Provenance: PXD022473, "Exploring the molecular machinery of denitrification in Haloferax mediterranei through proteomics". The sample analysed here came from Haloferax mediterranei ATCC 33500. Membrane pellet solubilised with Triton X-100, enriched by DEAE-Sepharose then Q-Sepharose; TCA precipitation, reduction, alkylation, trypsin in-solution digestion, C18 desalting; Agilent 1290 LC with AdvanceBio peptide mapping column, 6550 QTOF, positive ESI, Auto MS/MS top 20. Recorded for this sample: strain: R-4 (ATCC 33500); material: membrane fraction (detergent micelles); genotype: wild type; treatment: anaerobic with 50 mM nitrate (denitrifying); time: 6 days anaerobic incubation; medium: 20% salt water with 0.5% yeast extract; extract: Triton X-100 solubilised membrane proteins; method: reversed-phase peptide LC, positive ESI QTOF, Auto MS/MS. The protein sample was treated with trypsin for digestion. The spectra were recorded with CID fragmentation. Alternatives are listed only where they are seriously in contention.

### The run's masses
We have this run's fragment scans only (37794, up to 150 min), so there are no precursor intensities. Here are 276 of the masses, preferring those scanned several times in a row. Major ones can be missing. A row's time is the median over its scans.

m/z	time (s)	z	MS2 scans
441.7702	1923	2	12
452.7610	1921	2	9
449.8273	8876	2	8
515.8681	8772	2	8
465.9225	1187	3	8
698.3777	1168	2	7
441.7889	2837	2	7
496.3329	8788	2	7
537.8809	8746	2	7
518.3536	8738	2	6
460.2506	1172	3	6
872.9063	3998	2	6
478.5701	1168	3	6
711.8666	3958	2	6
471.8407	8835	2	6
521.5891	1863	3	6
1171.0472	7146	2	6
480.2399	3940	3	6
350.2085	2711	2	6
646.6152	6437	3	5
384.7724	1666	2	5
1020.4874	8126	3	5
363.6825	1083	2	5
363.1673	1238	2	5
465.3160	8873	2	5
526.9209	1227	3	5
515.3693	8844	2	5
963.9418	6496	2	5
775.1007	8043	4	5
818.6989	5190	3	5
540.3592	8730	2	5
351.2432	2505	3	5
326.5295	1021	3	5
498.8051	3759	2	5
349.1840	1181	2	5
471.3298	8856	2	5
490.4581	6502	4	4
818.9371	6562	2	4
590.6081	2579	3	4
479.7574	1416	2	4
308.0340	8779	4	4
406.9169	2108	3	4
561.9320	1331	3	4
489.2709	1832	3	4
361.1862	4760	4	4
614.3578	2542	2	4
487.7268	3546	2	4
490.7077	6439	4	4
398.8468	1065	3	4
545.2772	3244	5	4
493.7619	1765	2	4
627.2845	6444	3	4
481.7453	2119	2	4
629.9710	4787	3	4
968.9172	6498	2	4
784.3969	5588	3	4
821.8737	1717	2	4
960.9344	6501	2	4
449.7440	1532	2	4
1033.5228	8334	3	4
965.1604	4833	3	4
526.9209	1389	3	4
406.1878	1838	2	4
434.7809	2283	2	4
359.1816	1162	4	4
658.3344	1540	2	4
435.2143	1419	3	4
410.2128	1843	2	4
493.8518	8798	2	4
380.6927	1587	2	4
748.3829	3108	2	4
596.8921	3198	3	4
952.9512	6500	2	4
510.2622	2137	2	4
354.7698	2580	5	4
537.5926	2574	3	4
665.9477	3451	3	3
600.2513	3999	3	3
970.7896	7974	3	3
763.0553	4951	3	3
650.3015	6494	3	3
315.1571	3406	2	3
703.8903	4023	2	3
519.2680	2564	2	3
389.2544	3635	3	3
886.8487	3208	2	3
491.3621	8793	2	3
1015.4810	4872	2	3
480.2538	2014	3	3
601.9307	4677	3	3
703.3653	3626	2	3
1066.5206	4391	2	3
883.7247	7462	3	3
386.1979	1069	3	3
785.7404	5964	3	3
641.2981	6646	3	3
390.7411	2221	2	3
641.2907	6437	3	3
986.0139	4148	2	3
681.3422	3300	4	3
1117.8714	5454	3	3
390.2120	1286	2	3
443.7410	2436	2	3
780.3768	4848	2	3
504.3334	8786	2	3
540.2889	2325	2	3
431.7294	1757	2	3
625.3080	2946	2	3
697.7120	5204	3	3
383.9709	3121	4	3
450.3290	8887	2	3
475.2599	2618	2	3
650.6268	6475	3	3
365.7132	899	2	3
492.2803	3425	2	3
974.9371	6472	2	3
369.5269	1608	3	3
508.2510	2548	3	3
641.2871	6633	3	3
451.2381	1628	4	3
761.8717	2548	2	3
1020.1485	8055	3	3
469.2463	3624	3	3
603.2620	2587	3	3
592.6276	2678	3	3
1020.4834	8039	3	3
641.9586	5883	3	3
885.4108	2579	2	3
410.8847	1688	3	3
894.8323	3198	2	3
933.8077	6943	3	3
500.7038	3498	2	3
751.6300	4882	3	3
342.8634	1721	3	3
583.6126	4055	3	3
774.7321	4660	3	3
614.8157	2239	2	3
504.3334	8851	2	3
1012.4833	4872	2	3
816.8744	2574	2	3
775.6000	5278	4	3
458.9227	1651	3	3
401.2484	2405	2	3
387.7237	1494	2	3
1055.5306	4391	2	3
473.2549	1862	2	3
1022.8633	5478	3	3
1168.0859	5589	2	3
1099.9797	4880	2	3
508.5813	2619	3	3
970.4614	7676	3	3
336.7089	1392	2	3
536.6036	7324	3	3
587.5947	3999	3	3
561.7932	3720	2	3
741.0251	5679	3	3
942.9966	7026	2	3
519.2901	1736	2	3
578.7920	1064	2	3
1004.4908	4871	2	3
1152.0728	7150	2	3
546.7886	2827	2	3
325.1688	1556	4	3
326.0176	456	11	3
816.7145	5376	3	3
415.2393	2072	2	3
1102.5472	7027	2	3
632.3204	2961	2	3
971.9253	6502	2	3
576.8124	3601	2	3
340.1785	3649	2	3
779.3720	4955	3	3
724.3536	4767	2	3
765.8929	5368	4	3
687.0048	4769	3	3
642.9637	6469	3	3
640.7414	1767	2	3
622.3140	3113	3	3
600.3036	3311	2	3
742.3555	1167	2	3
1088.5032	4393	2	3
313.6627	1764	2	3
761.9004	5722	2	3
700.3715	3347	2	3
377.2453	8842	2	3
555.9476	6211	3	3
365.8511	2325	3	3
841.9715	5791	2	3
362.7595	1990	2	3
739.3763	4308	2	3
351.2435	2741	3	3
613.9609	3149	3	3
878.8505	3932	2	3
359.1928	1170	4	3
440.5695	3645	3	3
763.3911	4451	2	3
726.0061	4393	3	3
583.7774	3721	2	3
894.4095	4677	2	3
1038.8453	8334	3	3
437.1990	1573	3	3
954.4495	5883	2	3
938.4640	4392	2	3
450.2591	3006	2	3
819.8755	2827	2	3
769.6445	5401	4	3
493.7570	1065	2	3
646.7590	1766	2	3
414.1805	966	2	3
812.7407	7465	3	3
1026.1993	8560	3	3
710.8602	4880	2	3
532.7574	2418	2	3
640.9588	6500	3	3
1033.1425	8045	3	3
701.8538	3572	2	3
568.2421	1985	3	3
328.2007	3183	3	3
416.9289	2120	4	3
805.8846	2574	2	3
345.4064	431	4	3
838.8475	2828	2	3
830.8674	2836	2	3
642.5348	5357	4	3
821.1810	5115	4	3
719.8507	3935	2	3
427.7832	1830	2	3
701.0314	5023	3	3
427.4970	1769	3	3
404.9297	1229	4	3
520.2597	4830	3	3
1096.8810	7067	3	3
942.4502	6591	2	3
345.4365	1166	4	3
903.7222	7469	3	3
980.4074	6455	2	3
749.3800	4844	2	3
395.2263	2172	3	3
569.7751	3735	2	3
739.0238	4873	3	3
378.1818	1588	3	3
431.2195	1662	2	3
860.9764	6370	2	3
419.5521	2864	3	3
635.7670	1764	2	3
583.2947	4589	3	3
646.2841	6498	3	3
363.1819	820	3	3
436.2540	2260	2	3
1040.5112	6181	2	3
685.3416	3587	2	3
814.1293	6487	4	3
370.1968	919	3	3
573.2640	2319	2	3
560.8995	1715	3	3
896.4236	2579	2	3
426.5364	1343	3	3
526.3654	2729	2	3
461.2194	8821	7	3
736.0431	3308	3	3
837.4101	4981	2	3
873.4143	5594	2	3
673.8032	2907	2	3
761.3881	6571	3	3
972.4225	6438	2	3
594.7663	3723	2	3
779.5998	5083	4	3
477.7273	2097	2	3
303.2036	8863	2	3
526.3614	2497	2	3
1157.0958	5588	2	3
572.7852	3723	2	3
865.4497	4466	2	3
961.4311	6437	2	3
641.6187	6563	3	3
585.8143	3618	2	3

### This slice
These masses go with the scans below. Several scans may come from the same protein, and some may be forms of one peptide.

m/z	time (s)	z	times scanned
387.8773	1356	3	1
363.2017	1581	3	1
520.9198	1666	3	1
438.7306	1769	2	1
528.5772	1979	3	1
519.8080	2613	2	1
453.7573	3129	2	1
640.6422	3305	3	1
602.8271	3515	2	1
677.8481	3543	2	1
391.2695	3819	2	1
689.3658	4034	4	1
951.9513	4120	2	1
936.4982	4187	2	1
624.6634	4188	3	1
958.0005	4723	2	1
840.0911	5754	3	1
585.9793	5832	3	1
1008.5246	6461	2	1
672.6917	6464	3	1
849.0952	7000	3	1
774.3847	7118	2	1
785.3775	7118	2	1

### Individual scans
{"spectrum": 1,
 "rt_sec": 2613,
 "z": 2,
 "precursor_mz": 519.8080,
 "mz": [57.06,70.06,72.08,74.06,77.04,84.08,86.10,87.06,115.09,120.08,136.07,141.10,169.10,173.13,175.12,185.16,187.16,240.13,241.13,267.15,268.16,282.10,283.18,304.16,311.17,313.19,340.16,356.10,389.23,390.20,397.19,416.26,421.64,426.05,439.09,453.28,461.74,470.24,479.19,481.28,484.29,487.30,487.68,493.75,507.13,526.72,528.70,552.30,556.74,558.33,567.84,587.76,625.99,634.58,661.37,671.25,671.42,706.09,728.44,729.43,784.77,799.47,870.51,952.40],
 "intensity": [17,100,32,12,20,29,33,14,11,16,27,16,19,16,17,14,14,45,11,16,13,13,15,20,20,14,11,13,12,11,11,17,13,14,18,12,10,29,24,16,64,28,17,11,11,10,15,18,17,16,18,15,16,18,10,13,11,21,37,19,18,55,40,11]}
Best hit: APAAGLAAAGIR (0.99)
Source protein: DNA-binding protein (HFX_2883, I3R8J3)
Labelled peaks: 175.12 is y1 +R, 416.26 is y4 +AGI, 487.30 is y5 +A, 558.33 is y6 +A, 671.42 is y7 +L, 728.44 is y8 +G, 799.47 is y9 +A, 870.51 is y10 +A, 484.29 is y11++ +P, 169.10 is b2 +AP, 240.13 is b3 +A, 481.28 is b6 +AGL, 141.10 is a2, 453.28 is a6, 313.19 is internal AAGL, 70.06 is immonium P, 86.10 is immonium L/I

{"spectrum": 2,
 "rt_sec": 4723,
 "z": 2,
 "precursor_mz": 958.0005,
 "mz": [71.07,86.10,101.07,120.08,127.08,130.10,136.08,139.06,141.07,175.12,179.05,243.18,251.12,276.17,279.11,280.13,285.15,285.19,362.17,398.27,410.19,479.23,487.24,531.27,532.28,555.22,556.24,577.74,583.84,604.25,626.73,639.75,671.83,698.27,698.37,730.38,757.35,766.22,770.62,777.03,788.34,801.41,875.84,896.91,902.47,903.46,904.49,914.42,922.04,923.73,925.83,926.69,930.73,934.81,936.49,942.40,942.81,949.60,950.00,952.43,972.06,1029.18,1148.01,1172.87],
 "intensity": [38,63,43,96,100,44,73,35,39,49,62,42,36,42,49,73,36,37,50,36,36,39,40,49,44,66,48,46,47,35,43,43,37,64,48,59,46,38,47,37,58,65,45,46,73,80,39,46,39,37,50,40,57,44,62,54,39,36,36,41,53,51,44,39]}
Best hit: IK(+43.01)LEDEIETAQANLER (0.40)
Source protein: DNA-binding protein (HFX_2883, I3R8J3), if the peptide is right
Labelled peaks: 175.12 is y1 +R, 531.27 is y4 +NLE, 730.38 is y6 +QA, 801.41 is y7 +A, 285.19 is b2 +IK(+43.01), 398.27 is b3 +L, 86.10 is immonium L/I

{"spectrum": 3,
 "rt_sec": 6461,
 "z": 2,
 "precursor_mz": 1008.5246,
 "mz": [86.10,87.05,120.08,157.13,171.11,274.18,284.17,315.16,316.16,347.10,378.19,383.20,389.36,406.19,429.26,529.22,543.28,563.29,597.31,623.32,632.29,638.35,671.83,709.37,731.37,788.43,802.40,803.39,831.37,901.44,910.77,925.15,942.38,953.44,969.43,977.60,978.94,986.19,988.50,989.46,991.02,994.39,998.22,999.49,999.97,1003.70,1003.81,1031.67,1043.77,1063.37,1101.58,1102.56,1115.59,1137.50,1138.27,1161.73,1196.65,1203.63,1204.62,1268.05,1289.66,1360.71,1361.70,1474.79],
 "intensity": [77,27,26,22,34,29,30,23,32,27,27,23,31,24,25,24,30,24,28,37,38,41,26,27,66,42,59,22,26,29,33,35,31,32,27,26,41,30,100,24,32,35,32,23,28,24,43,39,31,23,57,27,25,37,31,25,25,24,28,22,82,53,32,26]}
Best hit: DLSVGALASTLSVAVNEDVR (0.90)
Source protein: DNA-binding protein (HFX_2883, I3R8J3)
Labelled peaks: 274.18 is y2 +VR, 632.29 is y5 +NED, 731.37 is y6 +V, 802.40 is y7 +A, 988.50 is y9 +SV, 1101.58 is y10 +L, 1289.66 is y12 +ST, 1360.71 is y13 +A, 316.16 is b3 +DLS, 543.28 is b6 +VGA, 1115.59 is b12, 638.35 is b7-H2O, 1196.65 is b13-H2O, 315.16 is internal SVGA, 86.10 is immonium L/I, 87.05 is immonium N

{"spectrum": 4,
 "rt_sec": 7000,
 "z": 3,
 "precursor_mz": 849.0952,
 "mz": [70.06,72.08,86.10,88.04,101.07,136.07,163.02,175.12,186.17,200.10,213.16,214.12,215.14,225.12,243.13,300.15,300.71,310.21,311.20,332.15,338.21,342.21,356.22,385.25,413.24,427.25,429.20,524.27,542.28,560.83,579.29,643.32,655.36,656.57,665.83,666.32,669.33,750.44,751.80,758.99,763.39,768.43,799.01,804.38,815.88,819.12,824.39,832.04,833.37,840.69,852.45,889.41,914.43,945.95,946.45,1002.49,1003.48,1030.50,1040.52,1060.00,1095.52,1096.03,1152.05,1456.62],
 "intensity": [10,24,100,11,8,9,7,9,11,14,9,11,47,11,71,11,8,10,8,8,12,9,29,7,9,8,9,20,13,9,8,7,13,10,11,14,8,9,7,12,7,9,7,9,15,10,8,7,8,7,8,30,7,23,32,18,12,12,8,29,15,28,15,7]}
Best hit: ELIADLLFDADEGLAGHVSEQFR (0.99)
Source protein: DNA-binding protein (HFX_2883, I3R8J3)
Labelled peaks: 175.12 is y1 +R, 579.29 is y4 +EQF, 666.32 is y5 +S, 1030.50 is y9, 815.88 is y15++, 889.41 is y16++ +F, 945.95 is y17++ +L, 1002.49 is y18++ +L, 1060.00 is y19++ +D, 1095.52 is y20++ +A, 1152.05 is y21++ +I, 243.13 is b2 +EL, 356.22 is b3 +I, 427.25 is b4 +A, 542.28 is b5 +D, 655.36 is b6 +L, 225.12 is b2-H2O, 338.21 is b3-H2O, 524.27 is b5-H2O, 750.44 is b7-H2O, 215.14 is a2, 300.15 is internal IAD, 413.24 is internal LIAD, 72.08 is immonium V, 86.10 is immonium L/I, 88.04 is immonium D, 101.07 is immonium Q, 946.45 is y17++ iso1, 1096.03 is y20++ iso1

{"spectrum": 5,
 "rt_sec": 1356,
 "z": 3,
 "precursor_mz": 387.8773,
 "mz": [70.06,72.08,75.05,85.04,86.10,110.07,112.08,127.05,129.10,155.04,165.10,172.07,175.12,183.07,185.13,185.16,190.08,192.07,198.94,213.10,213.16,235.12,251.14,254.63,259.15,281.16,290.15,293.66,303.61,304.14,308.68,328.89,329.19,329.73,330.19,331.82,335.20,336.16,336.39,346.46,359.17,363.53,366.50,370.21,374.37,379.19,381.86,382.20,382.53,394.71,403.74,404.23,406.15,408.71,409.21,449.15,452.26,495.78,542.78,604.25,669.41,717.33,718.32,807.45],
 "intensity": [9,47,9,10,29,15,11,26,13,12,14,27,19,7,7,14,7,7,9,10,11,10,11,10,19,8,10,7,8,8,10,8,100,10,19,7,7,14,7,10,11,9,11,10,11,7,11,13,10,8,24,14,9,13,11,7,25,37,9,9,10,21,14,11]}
Best hit: GNSPHQLVPGR (0.99)
Source protein: DNA-binding protein (HFX_2883, I3R8J3)
Labelled peaks: 175.12 is y1 +R, 329.19 is y3 +PG, 165.10 is y3++, 669.41 is y6 +QLV, 335.20 is y6++, 403.74 is y7++ +H, 452.26 is y8++ +P, 495.78 is y9++ +S, 172.07 is b2 +GN, 155.04 is b2-NH3, 604.25 is b6-NH3, 717.33 is b7-NH3, 359.17 is b7-NH3++, 382.20 is prec-NH3+++, 235.12 is internal PH, 70.06 is immonium P, 72.08 is immonium V, 86.10 is immonium L/I, 110.07 is immonium H

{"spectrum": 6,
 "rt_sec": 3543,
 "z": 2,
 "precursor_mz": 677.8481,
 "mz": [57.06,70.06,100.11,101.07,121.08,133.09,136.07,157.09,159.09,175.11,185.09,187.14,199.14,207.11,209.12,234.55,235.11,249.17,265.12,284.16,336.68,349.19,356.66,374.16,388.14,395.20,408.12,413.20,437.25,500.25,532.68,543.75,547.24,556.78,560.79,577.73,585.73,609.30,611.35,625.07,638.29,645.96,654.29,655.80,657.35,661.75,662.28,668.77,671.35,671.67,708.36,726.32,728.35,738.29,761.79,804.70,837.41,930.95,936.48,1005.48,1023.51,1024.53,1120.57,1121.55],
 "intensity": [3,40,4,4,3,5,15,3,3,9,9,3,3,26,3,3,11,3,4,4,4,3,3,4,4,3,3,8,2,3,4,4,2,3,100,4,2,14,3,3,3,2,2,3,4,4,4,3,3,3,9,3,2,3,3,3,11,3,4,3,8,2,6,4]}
Best hit: AYPSVEVGDYVR (0.90)
Source protein: DNA-binding protein (HFX_2883, I3R8J3)
Labelled peaks: 437.25 is y3 +YVR, 609.30 is y5 +GD, 708.36 is y6 +V, 837.41 is y7 +E, 936.48 is y8 +V, 1023.51 is y9 +S, 1120.57 is y10 +P, 560.79 is y10++, 235.11 is b2 +AY, 1005.48 is y9-H2O, 500.25 is b5-H2O, 728.35 is b7-H2O, 207.11 is a2, 185.09 is internal PS, 70.06 is immonium P, 136.07 is immonium Y

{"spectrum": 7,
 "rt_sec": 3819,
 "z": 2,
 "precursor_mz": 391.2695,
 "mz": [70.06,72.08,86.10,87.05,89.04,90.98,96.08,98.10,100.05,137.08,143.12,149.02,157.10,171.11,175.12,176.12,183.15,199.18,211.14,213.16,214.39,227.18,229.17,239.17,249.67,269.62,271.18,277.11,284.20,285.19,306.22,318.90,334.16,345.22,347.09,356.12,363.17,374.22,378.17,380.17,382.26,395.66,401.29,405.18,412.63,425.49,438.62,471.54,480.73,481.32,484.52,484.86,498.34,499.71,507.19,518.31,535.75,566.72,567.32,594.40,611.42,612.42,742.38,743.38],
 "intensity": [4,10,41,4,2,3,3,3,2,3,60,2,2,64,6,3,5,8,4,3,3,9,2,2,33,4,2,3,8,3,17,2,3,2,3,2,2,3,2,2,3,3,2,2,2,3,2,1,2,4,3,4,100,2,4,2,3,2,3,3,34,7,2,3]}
Best hit: AVLPLIR (0.95)
Source protein: DNA-binding protein (HFX_2883, I3R8J3)
Labelled peaks: 175.12 is y1 +R, 401.29 is y3 +LI, 498.34 is y4 +P, 249.67 is y4++, 611.42 is y5 +L, 306.22 is y5++, 171.11 is b2 +AV, 284.20 is b3 +L, 271.18 is y2-NH3, 481.32 is y4-NH3, 594.40 is y5-NH3, 143.12 is a2, 382.26 is prec-H2O++, 199.18 is internal LI-CO, 213.16 is internal VL, 227.18 is internal LI, 70.06 is immonium P, 72.08 is immonium V, 86.10 is immonium L/I

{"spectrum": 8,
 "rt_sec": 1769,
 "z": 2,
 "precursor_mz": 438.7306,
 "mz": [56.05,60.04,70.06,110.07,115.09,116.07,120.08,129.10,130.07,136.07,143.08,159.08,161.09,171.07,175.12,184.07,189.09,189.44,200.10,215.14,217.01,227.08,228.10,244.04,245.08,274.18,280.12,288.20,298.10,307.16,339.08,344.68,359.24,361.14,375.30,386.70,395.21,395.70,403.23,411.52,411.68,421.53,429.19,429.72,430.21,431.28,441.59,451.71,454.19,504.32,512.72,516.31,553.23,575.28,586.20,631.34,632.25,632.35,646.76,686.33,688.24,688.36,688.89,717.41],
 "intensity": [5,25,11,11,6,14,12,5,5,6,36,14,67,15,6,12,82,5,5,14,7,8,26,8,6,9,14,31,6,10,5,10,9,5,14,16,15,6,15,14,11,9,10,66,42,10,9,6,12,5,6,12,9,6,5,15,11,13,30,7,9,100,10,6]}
Best hit: STGDLDLR (0.90)
Source protein: DNA-binding protein (HFX_2883, I3R8J3)
Labelled peaks: 175.12 is y1 +R, 288.20 is y2 +L, 403.23 is y3 +D, 516.31 is y4 +L, 631.34 is y5 +D, 688.36 is y6 +G, 344.68 is y6++, 395.21 is y7++ +T, 189.09 is b2 +ST, 361.14 is b4 +GD, 307.16 is y5-H2O++, 386.70 is y7-NH3++, 171.07 is b2-H2O, 228.10 is b3-H2O, 161.09 is a2, 429.72 is prec-H2O++, 430.21 is prec-NH3++, 159.08 is internal TG, 60.04 is immonium S

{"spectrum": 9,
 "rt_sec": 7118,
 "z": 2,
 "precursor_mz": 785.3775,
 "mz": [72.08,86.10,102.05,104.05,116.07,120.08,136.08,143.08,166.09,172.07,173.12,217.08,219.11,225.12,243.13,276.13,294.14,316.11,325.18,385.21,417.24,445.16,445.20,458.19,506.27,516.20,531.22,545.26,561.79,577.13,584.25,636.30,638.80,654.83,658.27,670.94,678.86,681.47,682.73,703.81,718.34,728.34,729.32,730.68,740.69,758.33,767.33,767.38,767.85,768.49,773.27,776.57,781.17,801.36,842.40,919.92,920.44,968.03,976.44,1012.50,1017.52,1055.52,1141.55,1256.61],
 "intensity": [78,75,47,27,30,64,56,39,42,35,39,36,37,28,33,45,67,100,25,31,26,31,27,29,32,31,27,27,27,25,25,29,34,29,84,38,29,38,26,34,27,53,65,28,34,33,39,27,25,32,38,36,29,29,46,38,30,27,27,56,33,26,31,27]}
Best hit: DEALEAVLAAAAEQF, carrying a sodium ion in place of a proton (+21.982 Da) at an undetermined site (0.90)
Source protein: DNA-binding protein (HFX_2883, I3R8J3)
Labelled peaks: 166.09 is y1 +F, 294.14 is y2 +Q, 445.16 is y3 +E(+21.98), 516.20 is y4 +A, 658.27 is y6 +AA, 729.32 is y7 +A, 842.40 is y8 +L, 1012.50 is y10 +AV, 1141.55 is y11 +E, 316.11 is b3 +DEA, 728.34 is b7, 276.13 is y2-H2O, 217.08 is a2, 72.08 is immonium V, 86.10 is immonium L/I, 102.05 is immonium E, 120.08 is immonium F

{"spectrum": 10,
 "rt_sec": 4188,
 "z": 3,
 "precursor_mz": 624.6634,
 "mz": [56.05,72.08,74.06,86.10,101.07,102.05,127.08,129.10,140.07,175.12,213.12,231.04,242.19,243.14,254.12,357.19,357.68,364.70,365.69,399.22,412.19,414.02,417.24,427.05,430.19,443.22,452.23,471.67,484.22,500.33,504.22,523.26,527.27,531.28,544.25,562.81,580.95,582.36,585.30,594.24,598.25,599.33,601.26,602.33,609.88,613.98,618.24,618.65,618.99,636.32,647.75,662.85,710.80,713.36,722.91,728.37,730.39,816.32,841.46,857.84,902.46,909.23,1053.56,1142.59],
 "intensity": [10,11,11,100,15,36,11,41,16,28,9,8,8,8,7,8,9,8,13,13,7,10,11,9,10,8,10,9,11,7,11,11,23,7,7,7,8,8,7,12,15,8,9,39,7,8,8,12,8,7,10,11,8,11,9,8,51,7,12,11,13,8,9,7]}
Best hit: IKLEDEIETAQANLER (0.99)
Source protein: DNA-binding protein (HFX_2883, I3R8J3)
Labelled peaks: 175.12 is y1 +R, 417.24 is y3 +LE, 531.28 is y4 +N, 602.33 is y5 +A, 730.39 is y6 +Q, 365.69 is y6++, 902.46 is y8 +TA, 242.19 is b2 +IK, 599.33 is b5 +LED, 728.37 is b6 +E, 364.70 is b6++, 841.46 is b7 +I, 1142.59 is b10 +ETA, 585.30 is y5-NH3, 713.36 is y6-NH3, 357.19 is y6-NH3++, 443.22 is y8-NH3++, 1053.56 is b9-H2O, 527.27 is b9-H2O++, 562.81 is b10-H2O++, 618.65 is prec-H2O+++, 618.99 is prec-NH3+++, 74.06 is immonium T, 86.10 is immonium L/I, 101.07 is immonium Q, 102.05 is immonium E

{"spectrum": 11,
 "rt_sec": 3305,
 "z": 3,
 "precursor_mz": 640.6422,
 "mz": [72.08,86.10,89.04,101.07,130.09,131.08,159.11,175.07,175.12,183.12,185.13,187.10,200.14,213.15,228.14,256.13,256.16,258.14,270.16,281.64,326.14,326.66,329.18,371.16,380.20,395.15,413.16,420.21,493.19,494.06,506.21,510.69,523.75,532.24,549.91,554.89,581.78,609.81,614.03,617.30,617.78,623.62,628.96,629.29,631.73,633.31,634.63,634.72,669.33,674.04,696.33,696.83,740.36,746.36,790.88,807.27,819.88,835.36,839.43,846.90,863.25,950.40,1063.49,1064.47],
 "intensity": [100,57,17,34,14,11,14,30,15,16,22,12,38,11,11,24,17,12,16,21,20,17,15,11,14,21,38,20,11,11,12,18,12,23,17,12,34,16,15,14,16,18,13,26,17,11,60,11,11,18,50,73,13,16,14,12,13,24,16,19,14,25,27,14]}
Best hit: QVDSVSAAVLDSDAYSHR (0.99)
Source protein: DNA-binding protein (HFX_2883, I3R8J3)
Labelled peaks: 175.12 is y1 +R, 281.64 is y4++ +YSH, 633.31 is y5 +A, 835.36 is y7 +SD, 950.40 is y8 +D, 1063.49 is y9 +L, 532.24 is y9++, 581.78 is y10++ +V, 617.30 is y11++ +A, 696.33 is y13++ +SA, 846.90 is y16++ +DSV, 228.14 is b2 +QV, 413.16 is b4-NH3, 669.33 is b7-H2O, 740.36 is b8-H2O, 839.43 is b9-H2O, 101.07 is a1, 200.14 is a2, 634.63 is prec-H2O+++, 329.18 is internal VSAA, 72.08 is immonium V, 86.10 is immonium L/I, 696.83 is y13++ iso1

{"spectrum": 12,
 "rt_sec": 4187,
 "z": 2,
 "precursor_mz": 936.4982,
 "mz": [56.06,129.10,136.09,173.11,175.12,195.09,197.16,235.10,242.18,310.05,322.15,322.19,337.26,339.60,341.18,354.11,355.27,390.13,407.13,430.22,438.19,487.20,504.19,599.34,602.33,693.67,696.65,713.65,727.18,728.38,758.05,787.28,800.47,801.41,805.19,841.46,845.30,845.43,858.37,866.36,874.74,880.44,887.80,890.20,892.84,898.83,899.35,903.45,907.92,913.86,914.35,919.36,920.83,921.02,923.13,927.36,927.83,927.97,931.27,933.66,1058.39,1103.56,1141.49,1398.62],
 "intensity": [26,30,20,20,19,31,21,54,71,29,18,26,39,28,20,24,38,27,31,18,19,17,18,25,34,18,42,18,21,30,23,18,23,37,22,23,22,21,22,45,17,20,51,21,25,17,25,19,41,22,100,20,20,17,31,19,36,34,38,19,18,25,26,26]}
The same neutral mass as scan 10, in a different charge state and at about the same time. Recurring here: that scan's b2, b5, b6, b7, y1 and y5.
Best hit: IKLEDEIETAQANLER (0.99)
Source protein: DNA-binding protein (HFX_2883, I3R8J3)
Labelled peaks: 175.12 is y1 +R, 602.33 is y5, 801.41 is y7 +AQ, 242.18 is b2 +IK, 355.27 is b3 +L, 599.34 is b5 +ED, 728.38 is b6 +E, 841.46 is b7 +I, 337.26 is b3-H2O, 927.97 is prec-NH3++

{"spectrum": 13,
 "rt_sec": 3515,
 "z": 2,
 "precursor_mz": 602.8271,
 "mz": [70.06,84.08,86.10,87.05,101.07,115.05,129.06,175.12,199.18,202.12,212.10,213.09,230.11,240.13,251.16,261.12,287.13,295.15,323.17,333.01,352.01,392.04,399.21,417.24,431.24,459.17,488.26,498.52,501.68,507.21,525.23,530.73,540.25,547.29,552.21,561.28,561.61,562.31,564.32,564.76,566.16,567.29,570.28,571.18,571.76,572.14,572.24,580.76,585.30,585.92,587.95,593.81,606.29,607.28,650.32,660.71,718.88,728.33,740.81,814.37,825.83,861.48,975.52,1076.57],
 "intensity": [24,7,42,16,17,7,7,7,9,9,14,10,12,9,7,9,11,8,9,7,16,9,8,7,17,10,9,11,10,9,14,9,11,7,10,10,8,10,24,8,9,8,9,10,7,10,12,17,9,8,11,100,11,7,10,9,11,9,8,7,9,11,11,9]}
Best hit: QTGGPTVFELR (0.90)
Source protein: DNA-binding protein (HFX_2883, I3R8J3)
Labelled peaks: 175.12 is y1 +R, 417.24 is y3 +EL, 564.32 is y4 +F, 861.48 is y7 +PTV, 431.24 is y7++, 975.52 is y9 +GG, 1076.57 is y10 +T, 230.11 is b2 +QT, 287.13 is b3 +G, 547.29 is y4-NH3, 212.10 is b2-H2O, 213.09 is b2-NH3, 525.23 is b6-NH3, 101.07 is a1, 202.12 is a2, 593.81 is prec-H2O++, 70.06 is immonium P, 86.10 is immonium L/I

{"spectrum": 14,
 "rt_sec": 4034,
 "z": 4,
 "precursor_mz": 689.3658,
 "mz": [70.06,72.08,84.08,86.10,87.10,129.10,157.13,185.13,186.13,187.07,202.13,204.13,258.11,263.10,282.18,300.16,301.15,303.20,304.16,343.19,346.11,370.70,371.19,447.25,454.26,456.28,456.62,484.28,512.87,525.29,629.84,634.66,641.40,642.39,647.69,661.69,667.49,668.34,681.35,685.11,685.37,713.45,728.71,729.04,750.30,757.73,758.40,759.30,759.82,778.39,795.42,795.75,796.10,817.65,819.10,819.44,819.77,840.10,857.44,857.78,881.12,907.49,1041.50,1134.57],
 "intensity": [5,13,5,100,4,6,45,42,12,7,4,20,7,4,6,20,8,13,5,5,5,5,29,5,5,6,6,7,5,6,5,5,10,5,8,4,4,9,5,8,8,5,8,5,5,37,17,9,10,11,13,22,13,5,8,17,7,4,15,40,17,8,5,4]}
Best hit: LADALSDEARPDAVAPLAAHEPVAAVGK (0.90)
Source protein: DNA-binding protein (HFX_2883, I3R8J3)
Labelled peaks: 204.13 is y2 +GK, 303.20 is y3 +V, 641.40 is y7, 907.49 is y9 +HE, 454.26 is y9++, 525.29 is y11++ +AA, 728.71 is y22+++, 757.73 is y23+++ +S, 795.42 is y24+++ +L, 819.10 is y25+++ +A, 857.44 is y26+++ +D, 881.12 is y27+++ +A, 185.13 is b2 +LA, 300.16 is b3 +D, 371.19 is b4 +A, 484.28 is b5 +L, 668.34 is b7-H2O, 157.13 is a2, 456.28 is a5, 685.11 is prec-NH3++++, 258.11 is internal ADA, 282.18 is internal APL, 70.06 is immonium P, 72.08 is immonium V, 84.08 is immonium K-NH3, 86.10 is immonium L/I, 87.10 is immonium L/I iso1, 795.75 is y24+++ iso1, 819.44 is y25+++ iso1, 857.78 is y26+++ iso1

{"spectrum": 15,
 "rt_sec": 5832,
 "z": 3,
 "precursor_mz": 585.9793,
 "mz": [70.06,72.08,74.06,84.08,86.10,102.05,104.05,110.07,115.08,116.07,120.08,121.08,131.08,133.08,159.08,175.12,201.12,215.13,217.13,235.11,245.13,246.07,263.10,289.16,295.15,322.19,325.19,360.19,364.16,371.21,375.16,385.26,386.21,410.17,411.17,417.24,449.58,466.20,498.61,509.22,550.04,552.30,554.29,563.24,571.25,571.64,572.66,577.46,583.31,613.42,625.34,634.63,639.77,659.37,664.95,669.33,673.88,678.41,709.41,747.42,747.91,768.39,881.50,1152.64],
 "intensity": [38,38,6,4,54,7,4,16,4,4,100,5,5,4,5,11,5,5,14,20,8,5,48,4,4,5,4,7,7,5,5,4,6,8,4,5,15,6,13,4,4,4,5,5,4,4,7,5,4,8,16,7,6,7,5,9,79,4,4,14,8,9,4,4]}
Best hit: FDFPPTGLLVDELHR (0.99)
Source protein: DNA-binding protein (HFX_2883, I3R8J3)
Labelled peaks: 175.12 is y1 +R, 669.33 is y5, 768.39 is y6 +V, 881.50 is y7 +L, 1152.64 is y10 +TGL, 625.34 is y11++ +P, 673.88 is y12++ +P, 747.42 is y13++ +F, 498.61 is y13+++, 263.10 is b2 +FD, 410.17 is b3 +F, 295.15 is y2-NH3, 235.11 is a2, 217.13 is internal FP-CO, 245.13 is internal FP, 70.06 is immonium P, 72.08 is immonium V, 74.06 is immonium T, 86.10 is immonium L/I, 102.05 is immonium E, 110.07 is immonium H, 120.08 is immonium F

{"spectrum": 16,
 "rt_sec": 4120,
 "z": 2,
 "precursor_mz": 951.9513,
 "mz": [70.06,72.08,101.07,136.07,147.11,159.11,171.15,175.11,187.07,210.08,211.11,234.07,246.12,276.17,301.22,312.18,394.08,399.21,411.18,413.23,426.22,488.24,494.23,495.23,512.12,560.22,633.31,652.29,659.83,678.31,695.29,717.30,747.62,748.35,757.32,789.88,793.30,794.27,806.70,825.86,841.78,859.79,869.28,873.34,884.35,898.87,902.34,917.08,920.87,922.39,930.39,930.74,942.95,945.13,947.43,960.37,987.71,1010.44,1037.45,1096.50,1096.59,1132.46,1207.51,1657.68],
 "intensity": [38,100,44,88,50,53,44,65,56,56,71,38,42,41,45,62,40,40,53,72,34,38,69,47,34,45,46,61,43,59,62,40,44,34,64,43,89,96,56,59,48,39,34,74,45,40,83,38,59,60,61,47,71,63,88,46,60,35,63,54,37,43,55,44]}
Best hit: (-17.03)-QVDSVSAAVLDSDAYSHR (0.90)
Source protein: DNA-binding protein (HFX_2883, I3R8J3)
Labelled peaks: 312.18 is y2 +HR, 399.21 is y3 +S, 633.31 is y5 +AY, 748.35 is y6 +D, 211.11 is b2 +(-17.03)-QV, 494.23 is b5-H2O, 652.29 is b7-H2O, 942.95 is prec-H2O++, 72.08 is immonium V, 101.07 is immonium Q, 136.07 is immonium Y

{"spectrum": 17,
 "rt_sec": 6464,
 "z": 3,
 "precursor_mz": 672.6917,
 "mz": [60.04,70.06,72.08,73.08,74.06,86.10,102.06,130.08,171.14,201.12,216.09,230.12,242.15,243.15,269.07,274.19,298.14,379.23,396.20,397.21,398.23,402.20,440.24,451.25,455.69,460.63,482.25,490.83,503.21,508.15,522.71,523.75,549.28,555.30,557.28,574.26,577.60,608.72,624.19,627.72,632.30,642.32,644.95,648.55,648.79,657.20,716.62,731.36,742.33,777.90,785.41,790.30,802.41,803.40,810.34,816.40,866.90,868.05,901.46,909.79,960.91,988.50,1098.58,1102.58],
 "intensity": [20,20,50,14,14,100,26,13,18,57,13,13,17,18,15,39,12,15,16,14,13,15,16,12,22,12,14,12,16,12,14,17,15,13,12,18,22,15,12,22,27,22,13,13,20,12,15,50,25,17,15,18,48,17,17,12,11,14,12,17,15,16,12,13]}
The same neutral mass as scan 3, at another charge and at about the same time. Recurring here: scan 3's y2, y5, y6, y7 and y9.
Best hit: DLSVGALASTLSVAVNEDVR (0.90)
Source protein: DNA-binding protein (HFX_2883, I3R8J3)
Labelled peaks: 274.19 is y2 +VR, 632.30 is y5 +NED, 731.36 is y6 +V, 802.41 is y7 +A, 901.46 is y8 +V, 988.50 is y9 +S, 298.14 is b3-H2O, 397.21 is b4-H2O, 201.12 is a2, 72.08 is immonium V, 74.06 is immonium T, 86.10 is immonium L/I, 102.06 is immonium E

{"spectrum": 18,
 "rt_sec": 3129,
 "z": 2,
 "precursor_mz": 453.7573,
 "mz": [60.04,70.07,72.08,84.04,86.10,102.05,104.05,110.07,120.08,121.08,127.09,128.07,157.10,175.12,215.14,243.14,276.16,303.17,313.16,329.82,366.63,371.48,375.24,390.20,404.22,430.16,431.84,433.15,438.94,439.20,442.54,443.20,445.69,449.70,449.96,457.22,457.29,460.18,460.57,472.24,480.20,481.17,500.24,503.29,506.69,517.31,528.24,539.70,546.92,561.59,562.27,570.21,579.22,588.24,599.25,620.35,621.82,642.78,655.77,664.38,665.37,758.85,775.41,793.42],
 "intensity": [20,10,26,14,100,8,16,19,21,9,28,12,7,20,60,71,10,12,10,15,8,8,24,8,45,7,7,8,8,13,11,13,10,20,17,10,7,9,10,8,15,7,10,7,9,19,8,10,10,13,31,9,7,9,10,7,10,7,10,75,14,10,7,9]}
Best hit: IEFLTGAR (0.99)
Source protein: DNA-binding protein (HFX_2883, I3R8J3)
Labelled peaks: 175.12 is y1 +R, 303.17 is y3 +GA, 404.22 is y4 +T, 517.31 is y5 +L, 664.38 is y6 +F, 793.42 is y7 +E, 243.14 is b2 +IE, 390.20 is b3 +F, 503.29 is b4 +L, 775.41 is y7-H2O, 215.14 is a2, 84.04 is immonium E-H2O, 86.10 is immonium L/I, 102.05 is immonium E, 120.08 is immonium F

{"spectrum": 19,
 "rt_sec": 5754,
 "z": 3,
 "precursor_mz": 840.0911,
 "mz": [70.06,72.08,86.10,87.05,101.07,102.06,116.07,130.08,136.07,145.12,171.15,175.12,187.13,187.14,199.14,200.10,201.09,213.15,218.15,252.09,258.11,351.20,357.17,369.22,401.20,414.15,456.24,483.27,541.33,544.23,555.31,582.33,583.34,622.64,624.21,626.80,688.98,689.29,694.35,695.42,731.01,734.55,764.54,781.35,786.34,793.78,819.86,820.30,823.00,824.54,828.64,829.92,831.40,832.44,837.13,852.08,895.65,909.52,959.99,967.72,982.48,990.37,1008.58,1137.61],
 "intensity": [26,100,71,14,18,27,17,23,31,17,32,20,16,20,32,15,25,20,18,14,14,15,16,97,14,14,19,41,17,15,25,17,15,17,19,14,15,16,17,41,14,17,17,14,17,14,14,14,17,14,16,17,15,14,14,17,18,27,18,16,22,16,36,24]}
Best hit: VVVDAAPADDEVAEEVDVLVNPPR (0.90)
Source protein: DNA-binding protein (HFX_2883, I3R8J3)
Labelled peaks: 175.12 is y1 +R, 369.22 is y3 +PP, 483.27 is y4 +N, 582.33 is y5 +V, 695.42 is y6 +L, 909.52 is y8 +DV, 1008.58 is y9 +V, 1137.61 is y10 +E, 982.48 is y18++, 199.14 is b2 +VV, 555.31 is b6, 171.15 is a2, 201.09 is internal AE, 258.11 is internal DAA, 70.06 is immonium P, 72.08 is immonium V, 86.10 is immonium L/I, 87.05 is immonium N, 102.06 is immonium E

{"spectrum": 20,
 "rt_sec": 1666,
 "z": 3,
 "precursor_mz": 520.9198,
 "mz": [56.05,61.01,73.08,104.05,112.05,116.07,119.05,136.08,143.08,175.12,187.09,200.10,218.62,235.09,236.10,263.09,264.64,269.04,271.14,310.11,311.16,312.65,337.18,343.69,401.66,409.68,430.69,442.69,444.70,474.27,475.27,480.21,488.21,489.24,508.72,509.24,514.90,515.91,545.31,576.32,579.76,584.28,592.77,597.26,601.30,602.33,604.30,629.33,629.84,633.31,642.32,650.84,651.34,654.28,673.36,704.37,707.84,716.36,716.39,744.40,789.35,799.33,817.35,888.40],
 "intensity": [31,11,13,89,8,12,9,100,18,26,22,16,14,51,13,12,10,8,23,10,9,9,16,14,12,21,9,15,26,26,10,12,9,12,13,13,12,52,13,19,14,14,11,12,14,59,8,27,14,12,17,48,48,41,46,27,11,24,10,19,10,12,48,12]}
Best hit: HTATADGYAAGAAVER (0.99)
Source protein: DNA-binding protein (HFX_2883, I3R8J3)
Labelled peaks: 175.12 is y1 +R, 474.27 is y4 +AVE, 545.31 is y5 +A, 602.33 is y6 +G, 673.36 is y7 +A, 337.18 is y7++, 744.40 is y8 +A, 597.26 is b6, 654.28 is b7 +G, 817.35 is b8 +Y, 888.40 is b9 +A, 444.70 is b9++, 480.21 is b10++ +A, 508.72 is b11++ +G, 579.76 is b13++ +AA, 264.64 is y5-NH3++, 799.33 is b8-H2O, 789.35 is a8, 271.14 is internal AAGA, 136.08 is immonium Y

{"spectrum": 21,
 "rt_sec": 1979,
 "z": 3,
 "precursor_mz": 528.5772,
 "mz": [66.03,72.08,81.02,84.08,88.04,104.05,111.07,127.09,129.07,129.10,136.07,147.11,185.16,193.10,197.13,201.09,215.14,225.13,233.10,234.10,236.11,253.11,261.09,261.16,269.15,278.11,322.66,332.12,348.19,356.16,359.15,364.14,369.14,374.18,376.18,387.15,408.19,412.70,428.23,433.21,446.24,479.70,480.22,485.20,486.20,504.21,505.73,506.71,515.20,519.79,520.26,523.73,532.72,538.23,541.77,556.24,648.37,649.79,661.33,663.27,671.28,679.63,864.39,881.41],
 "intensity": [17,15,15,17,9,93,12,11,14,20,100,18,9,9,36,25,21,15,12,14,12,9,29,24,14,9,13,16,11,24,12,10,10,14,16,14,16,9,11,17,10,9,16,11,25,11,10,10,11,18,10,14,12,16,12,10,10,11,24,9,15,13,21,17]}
Best hit: unassigned

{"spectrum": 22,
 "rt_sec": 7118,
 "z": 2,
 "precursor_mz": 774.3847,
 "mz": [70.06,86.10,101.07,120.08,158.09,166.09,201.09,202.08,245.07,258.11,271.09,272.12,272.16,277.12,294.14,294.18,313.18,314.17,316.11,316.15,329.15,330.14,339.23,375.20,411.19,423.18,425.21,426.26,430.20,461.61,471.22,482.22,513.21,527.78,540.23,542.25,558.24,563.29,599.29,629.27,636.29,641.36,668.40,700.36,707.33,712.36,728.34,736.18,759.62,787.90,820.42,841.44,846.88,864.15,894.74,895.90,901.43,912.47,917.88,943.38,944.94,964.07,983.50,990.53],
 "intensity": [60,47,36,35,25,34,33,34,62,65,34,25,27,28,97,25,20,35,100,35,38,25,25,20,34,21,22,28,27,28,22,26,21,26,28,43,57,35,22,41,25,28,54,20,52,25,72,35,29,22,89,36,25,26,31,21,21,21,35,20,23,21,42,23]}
Compared with scan 9, this peptide measures about 21.99 Da lighter. Shared peaks include that scan's b3, b7, y1 and y2. Shifted by that mass: scan 9's y3 to 423.18, y6 to 636.29, y7 to 707.33, y8 to 820.42, y10 to 990.53.
Best hit: DEALEAVLAAAAEQF (0.99)
Source protein: DNA-binding protein (HFX_2883, I3R8J3)
Labelled peaks: 166.09 is y1 +F, 294.14 is y2 +Q, 423.18 is y3 +E, 636.29 is y6 +AAA, 707.33 is y7 +A, 820.42 is y8 +L, 990.53 is y10 +AV, 245.07 is b2 +DE, 316.11 is b3 +A, 558.24 is b5 +LE, 629.27 is b6 +A, 728.34 is b7 +V, 912.47 is b9 +LA, 983.50 is b10 +A, 277.12 is y2-NH3, 540.23 is b5-H2O, 201.09 is internal EA, 258.11 is internal EQ, 314.17 is internal EAL, 329.15 is internal AEQ, 86.10 is immonium L/I, 101.07 is immonium Q, 120.08 is immonium F

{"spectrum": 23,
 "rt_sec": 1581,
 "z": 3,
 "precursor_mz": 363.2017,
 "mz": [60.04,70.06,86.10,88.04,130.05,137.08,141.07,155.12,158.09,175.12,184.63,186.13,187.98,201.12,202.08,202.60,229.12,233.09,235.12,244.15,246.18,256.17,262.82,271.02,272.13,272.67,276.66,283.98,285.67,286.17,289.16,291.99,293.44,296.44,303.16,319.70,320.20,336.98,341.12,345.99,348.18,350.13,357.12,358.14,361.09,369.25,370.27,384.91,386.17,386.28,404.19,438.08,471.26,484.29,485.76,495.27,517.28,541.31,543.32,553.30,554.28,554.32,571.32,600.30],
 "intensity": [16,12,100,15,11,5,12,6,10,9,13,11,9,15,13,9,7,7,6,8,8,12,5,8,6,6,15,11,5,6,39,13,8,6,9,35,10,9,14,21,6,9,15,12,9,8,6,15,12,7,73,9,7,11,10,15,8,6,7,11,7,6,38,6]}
Best hit: VRIDSIDNR (0.99)
Source protein: DNA-binding protein (HFX_2883, I3R8J3)
Labelled peaks: 175.12 is y1 +R, 289.16 is y2 +N, 404.19 is y3 +D, 202.60 is y3++, 517.28 is y4 +I, 256.17 is b2 +VR, 484.29 is b4 +ID, 571.32 is b5 +S, 286.17 is b5++, 158.09 is y1-NH3, 272.13 is y2-NH3, 386.17 is y3-H2O, 485.76 is y8-H2O++, 553.30 is b5-H2O, 554.28 is b5-NH3, 543.32 is a5, 229.12 is internal ID, 60.04 is immonium S, 86.10 is immonium L/I

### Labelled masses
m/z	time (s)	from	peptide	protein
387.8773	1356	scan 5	GNSPHQLVPGR	DNA-binding protein (I3R8J3)
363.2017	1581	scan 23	VRIDSIDNR	DNA-binding protein (I3R8J3)
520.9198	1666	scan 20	HTATADGYAAGAAVER	DNA-binding protein (I3R8J3)
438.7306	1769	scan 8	STGDLDLR	DNA-binding protein (I3R8J3)
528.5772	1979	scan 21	unlabelled	-
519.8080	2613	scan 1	APAAGLAAAGIR	DNA-binding protein (I3R8J3)
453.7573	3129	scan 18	IEFLTGAR	DNA-binding protein (I3R8J3)
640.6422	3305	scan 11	QVDSVSAAVLDSDAYSHR	DNA-binding protein (I3R8J3)
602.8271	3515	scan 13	QTGGPTVFELR	DNA-binding protein (I3R8J3)
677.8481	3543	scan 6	AYPSVEVGDYVR	DNA-binding protein (I3R8J3)
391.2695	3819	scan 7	AVLPLIR	DNA-binding protein (I3R8J3)
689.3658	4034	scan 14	LADALSDEARPDAVAPLAAHEPVAAVGK	DNA-binding protein (I3R8J3)
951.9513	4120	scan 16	(-17.03)-QVDSVSAAVLDSDAYSHR	DNA-binding protein (I3R8J3)
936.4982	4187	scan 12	IKLEDEIETAQANLER	DNA-binding protein (I3R8J3)
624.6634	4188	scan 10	IKLEDEIETAQANLER	DNA-binding protein (I3R8J3)
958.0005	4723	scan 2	IK(+43.01)LEDEIETAQANLER (only a guess)	DNA-binding protein (I3R8J3), if the peptide is right
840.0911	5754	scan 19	VVVDAAPADDEVAEEVDVLVNPPR	DNA-binding protein (I3R8J3)
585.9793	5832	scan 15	FDFPPTGLLVDELHR	DNA-binding protein (I3R8J3)
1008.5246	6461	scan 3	DLSVGALASTLSVAVNEDVR	DNA-binding protein (I3R8J3)
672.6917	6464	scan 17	DLSVGALASTLSVAVNEDVR	DNA-binding protein (I3R8J3)
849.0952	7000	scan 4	ELIADLLFDADEGLAGHVSEQFR	DNA-binding protein (I3R8J3)
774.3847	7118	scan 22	DEALEAVLAAAAEQF	DNA-binding protein (I3R8J3)
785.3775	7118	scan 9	DEALEAVLAAAAEQF with a sodium ion in place of a proton (+21.982 Da) (unlocalised)	DNA-binding protein (I3R8J3)

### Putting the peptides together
- Scans 1, 3, 4, 5, 6, 7, 8, 9, 10, 11, 12, 13, 14, 15, 16, 17, 18, 19, 20, 22 and 23: 17 peptides of DNA-binding protein (HFX_2883, I3R8J3). These scans cover residues 16-26, 227-235, 251-261, 279-290, 324-351, 374-396, 471-494, 501-520, 574-612, 614-646, 668-675, 685-696 and 700-722 of its 722 residues. Scan 2 may belong here too.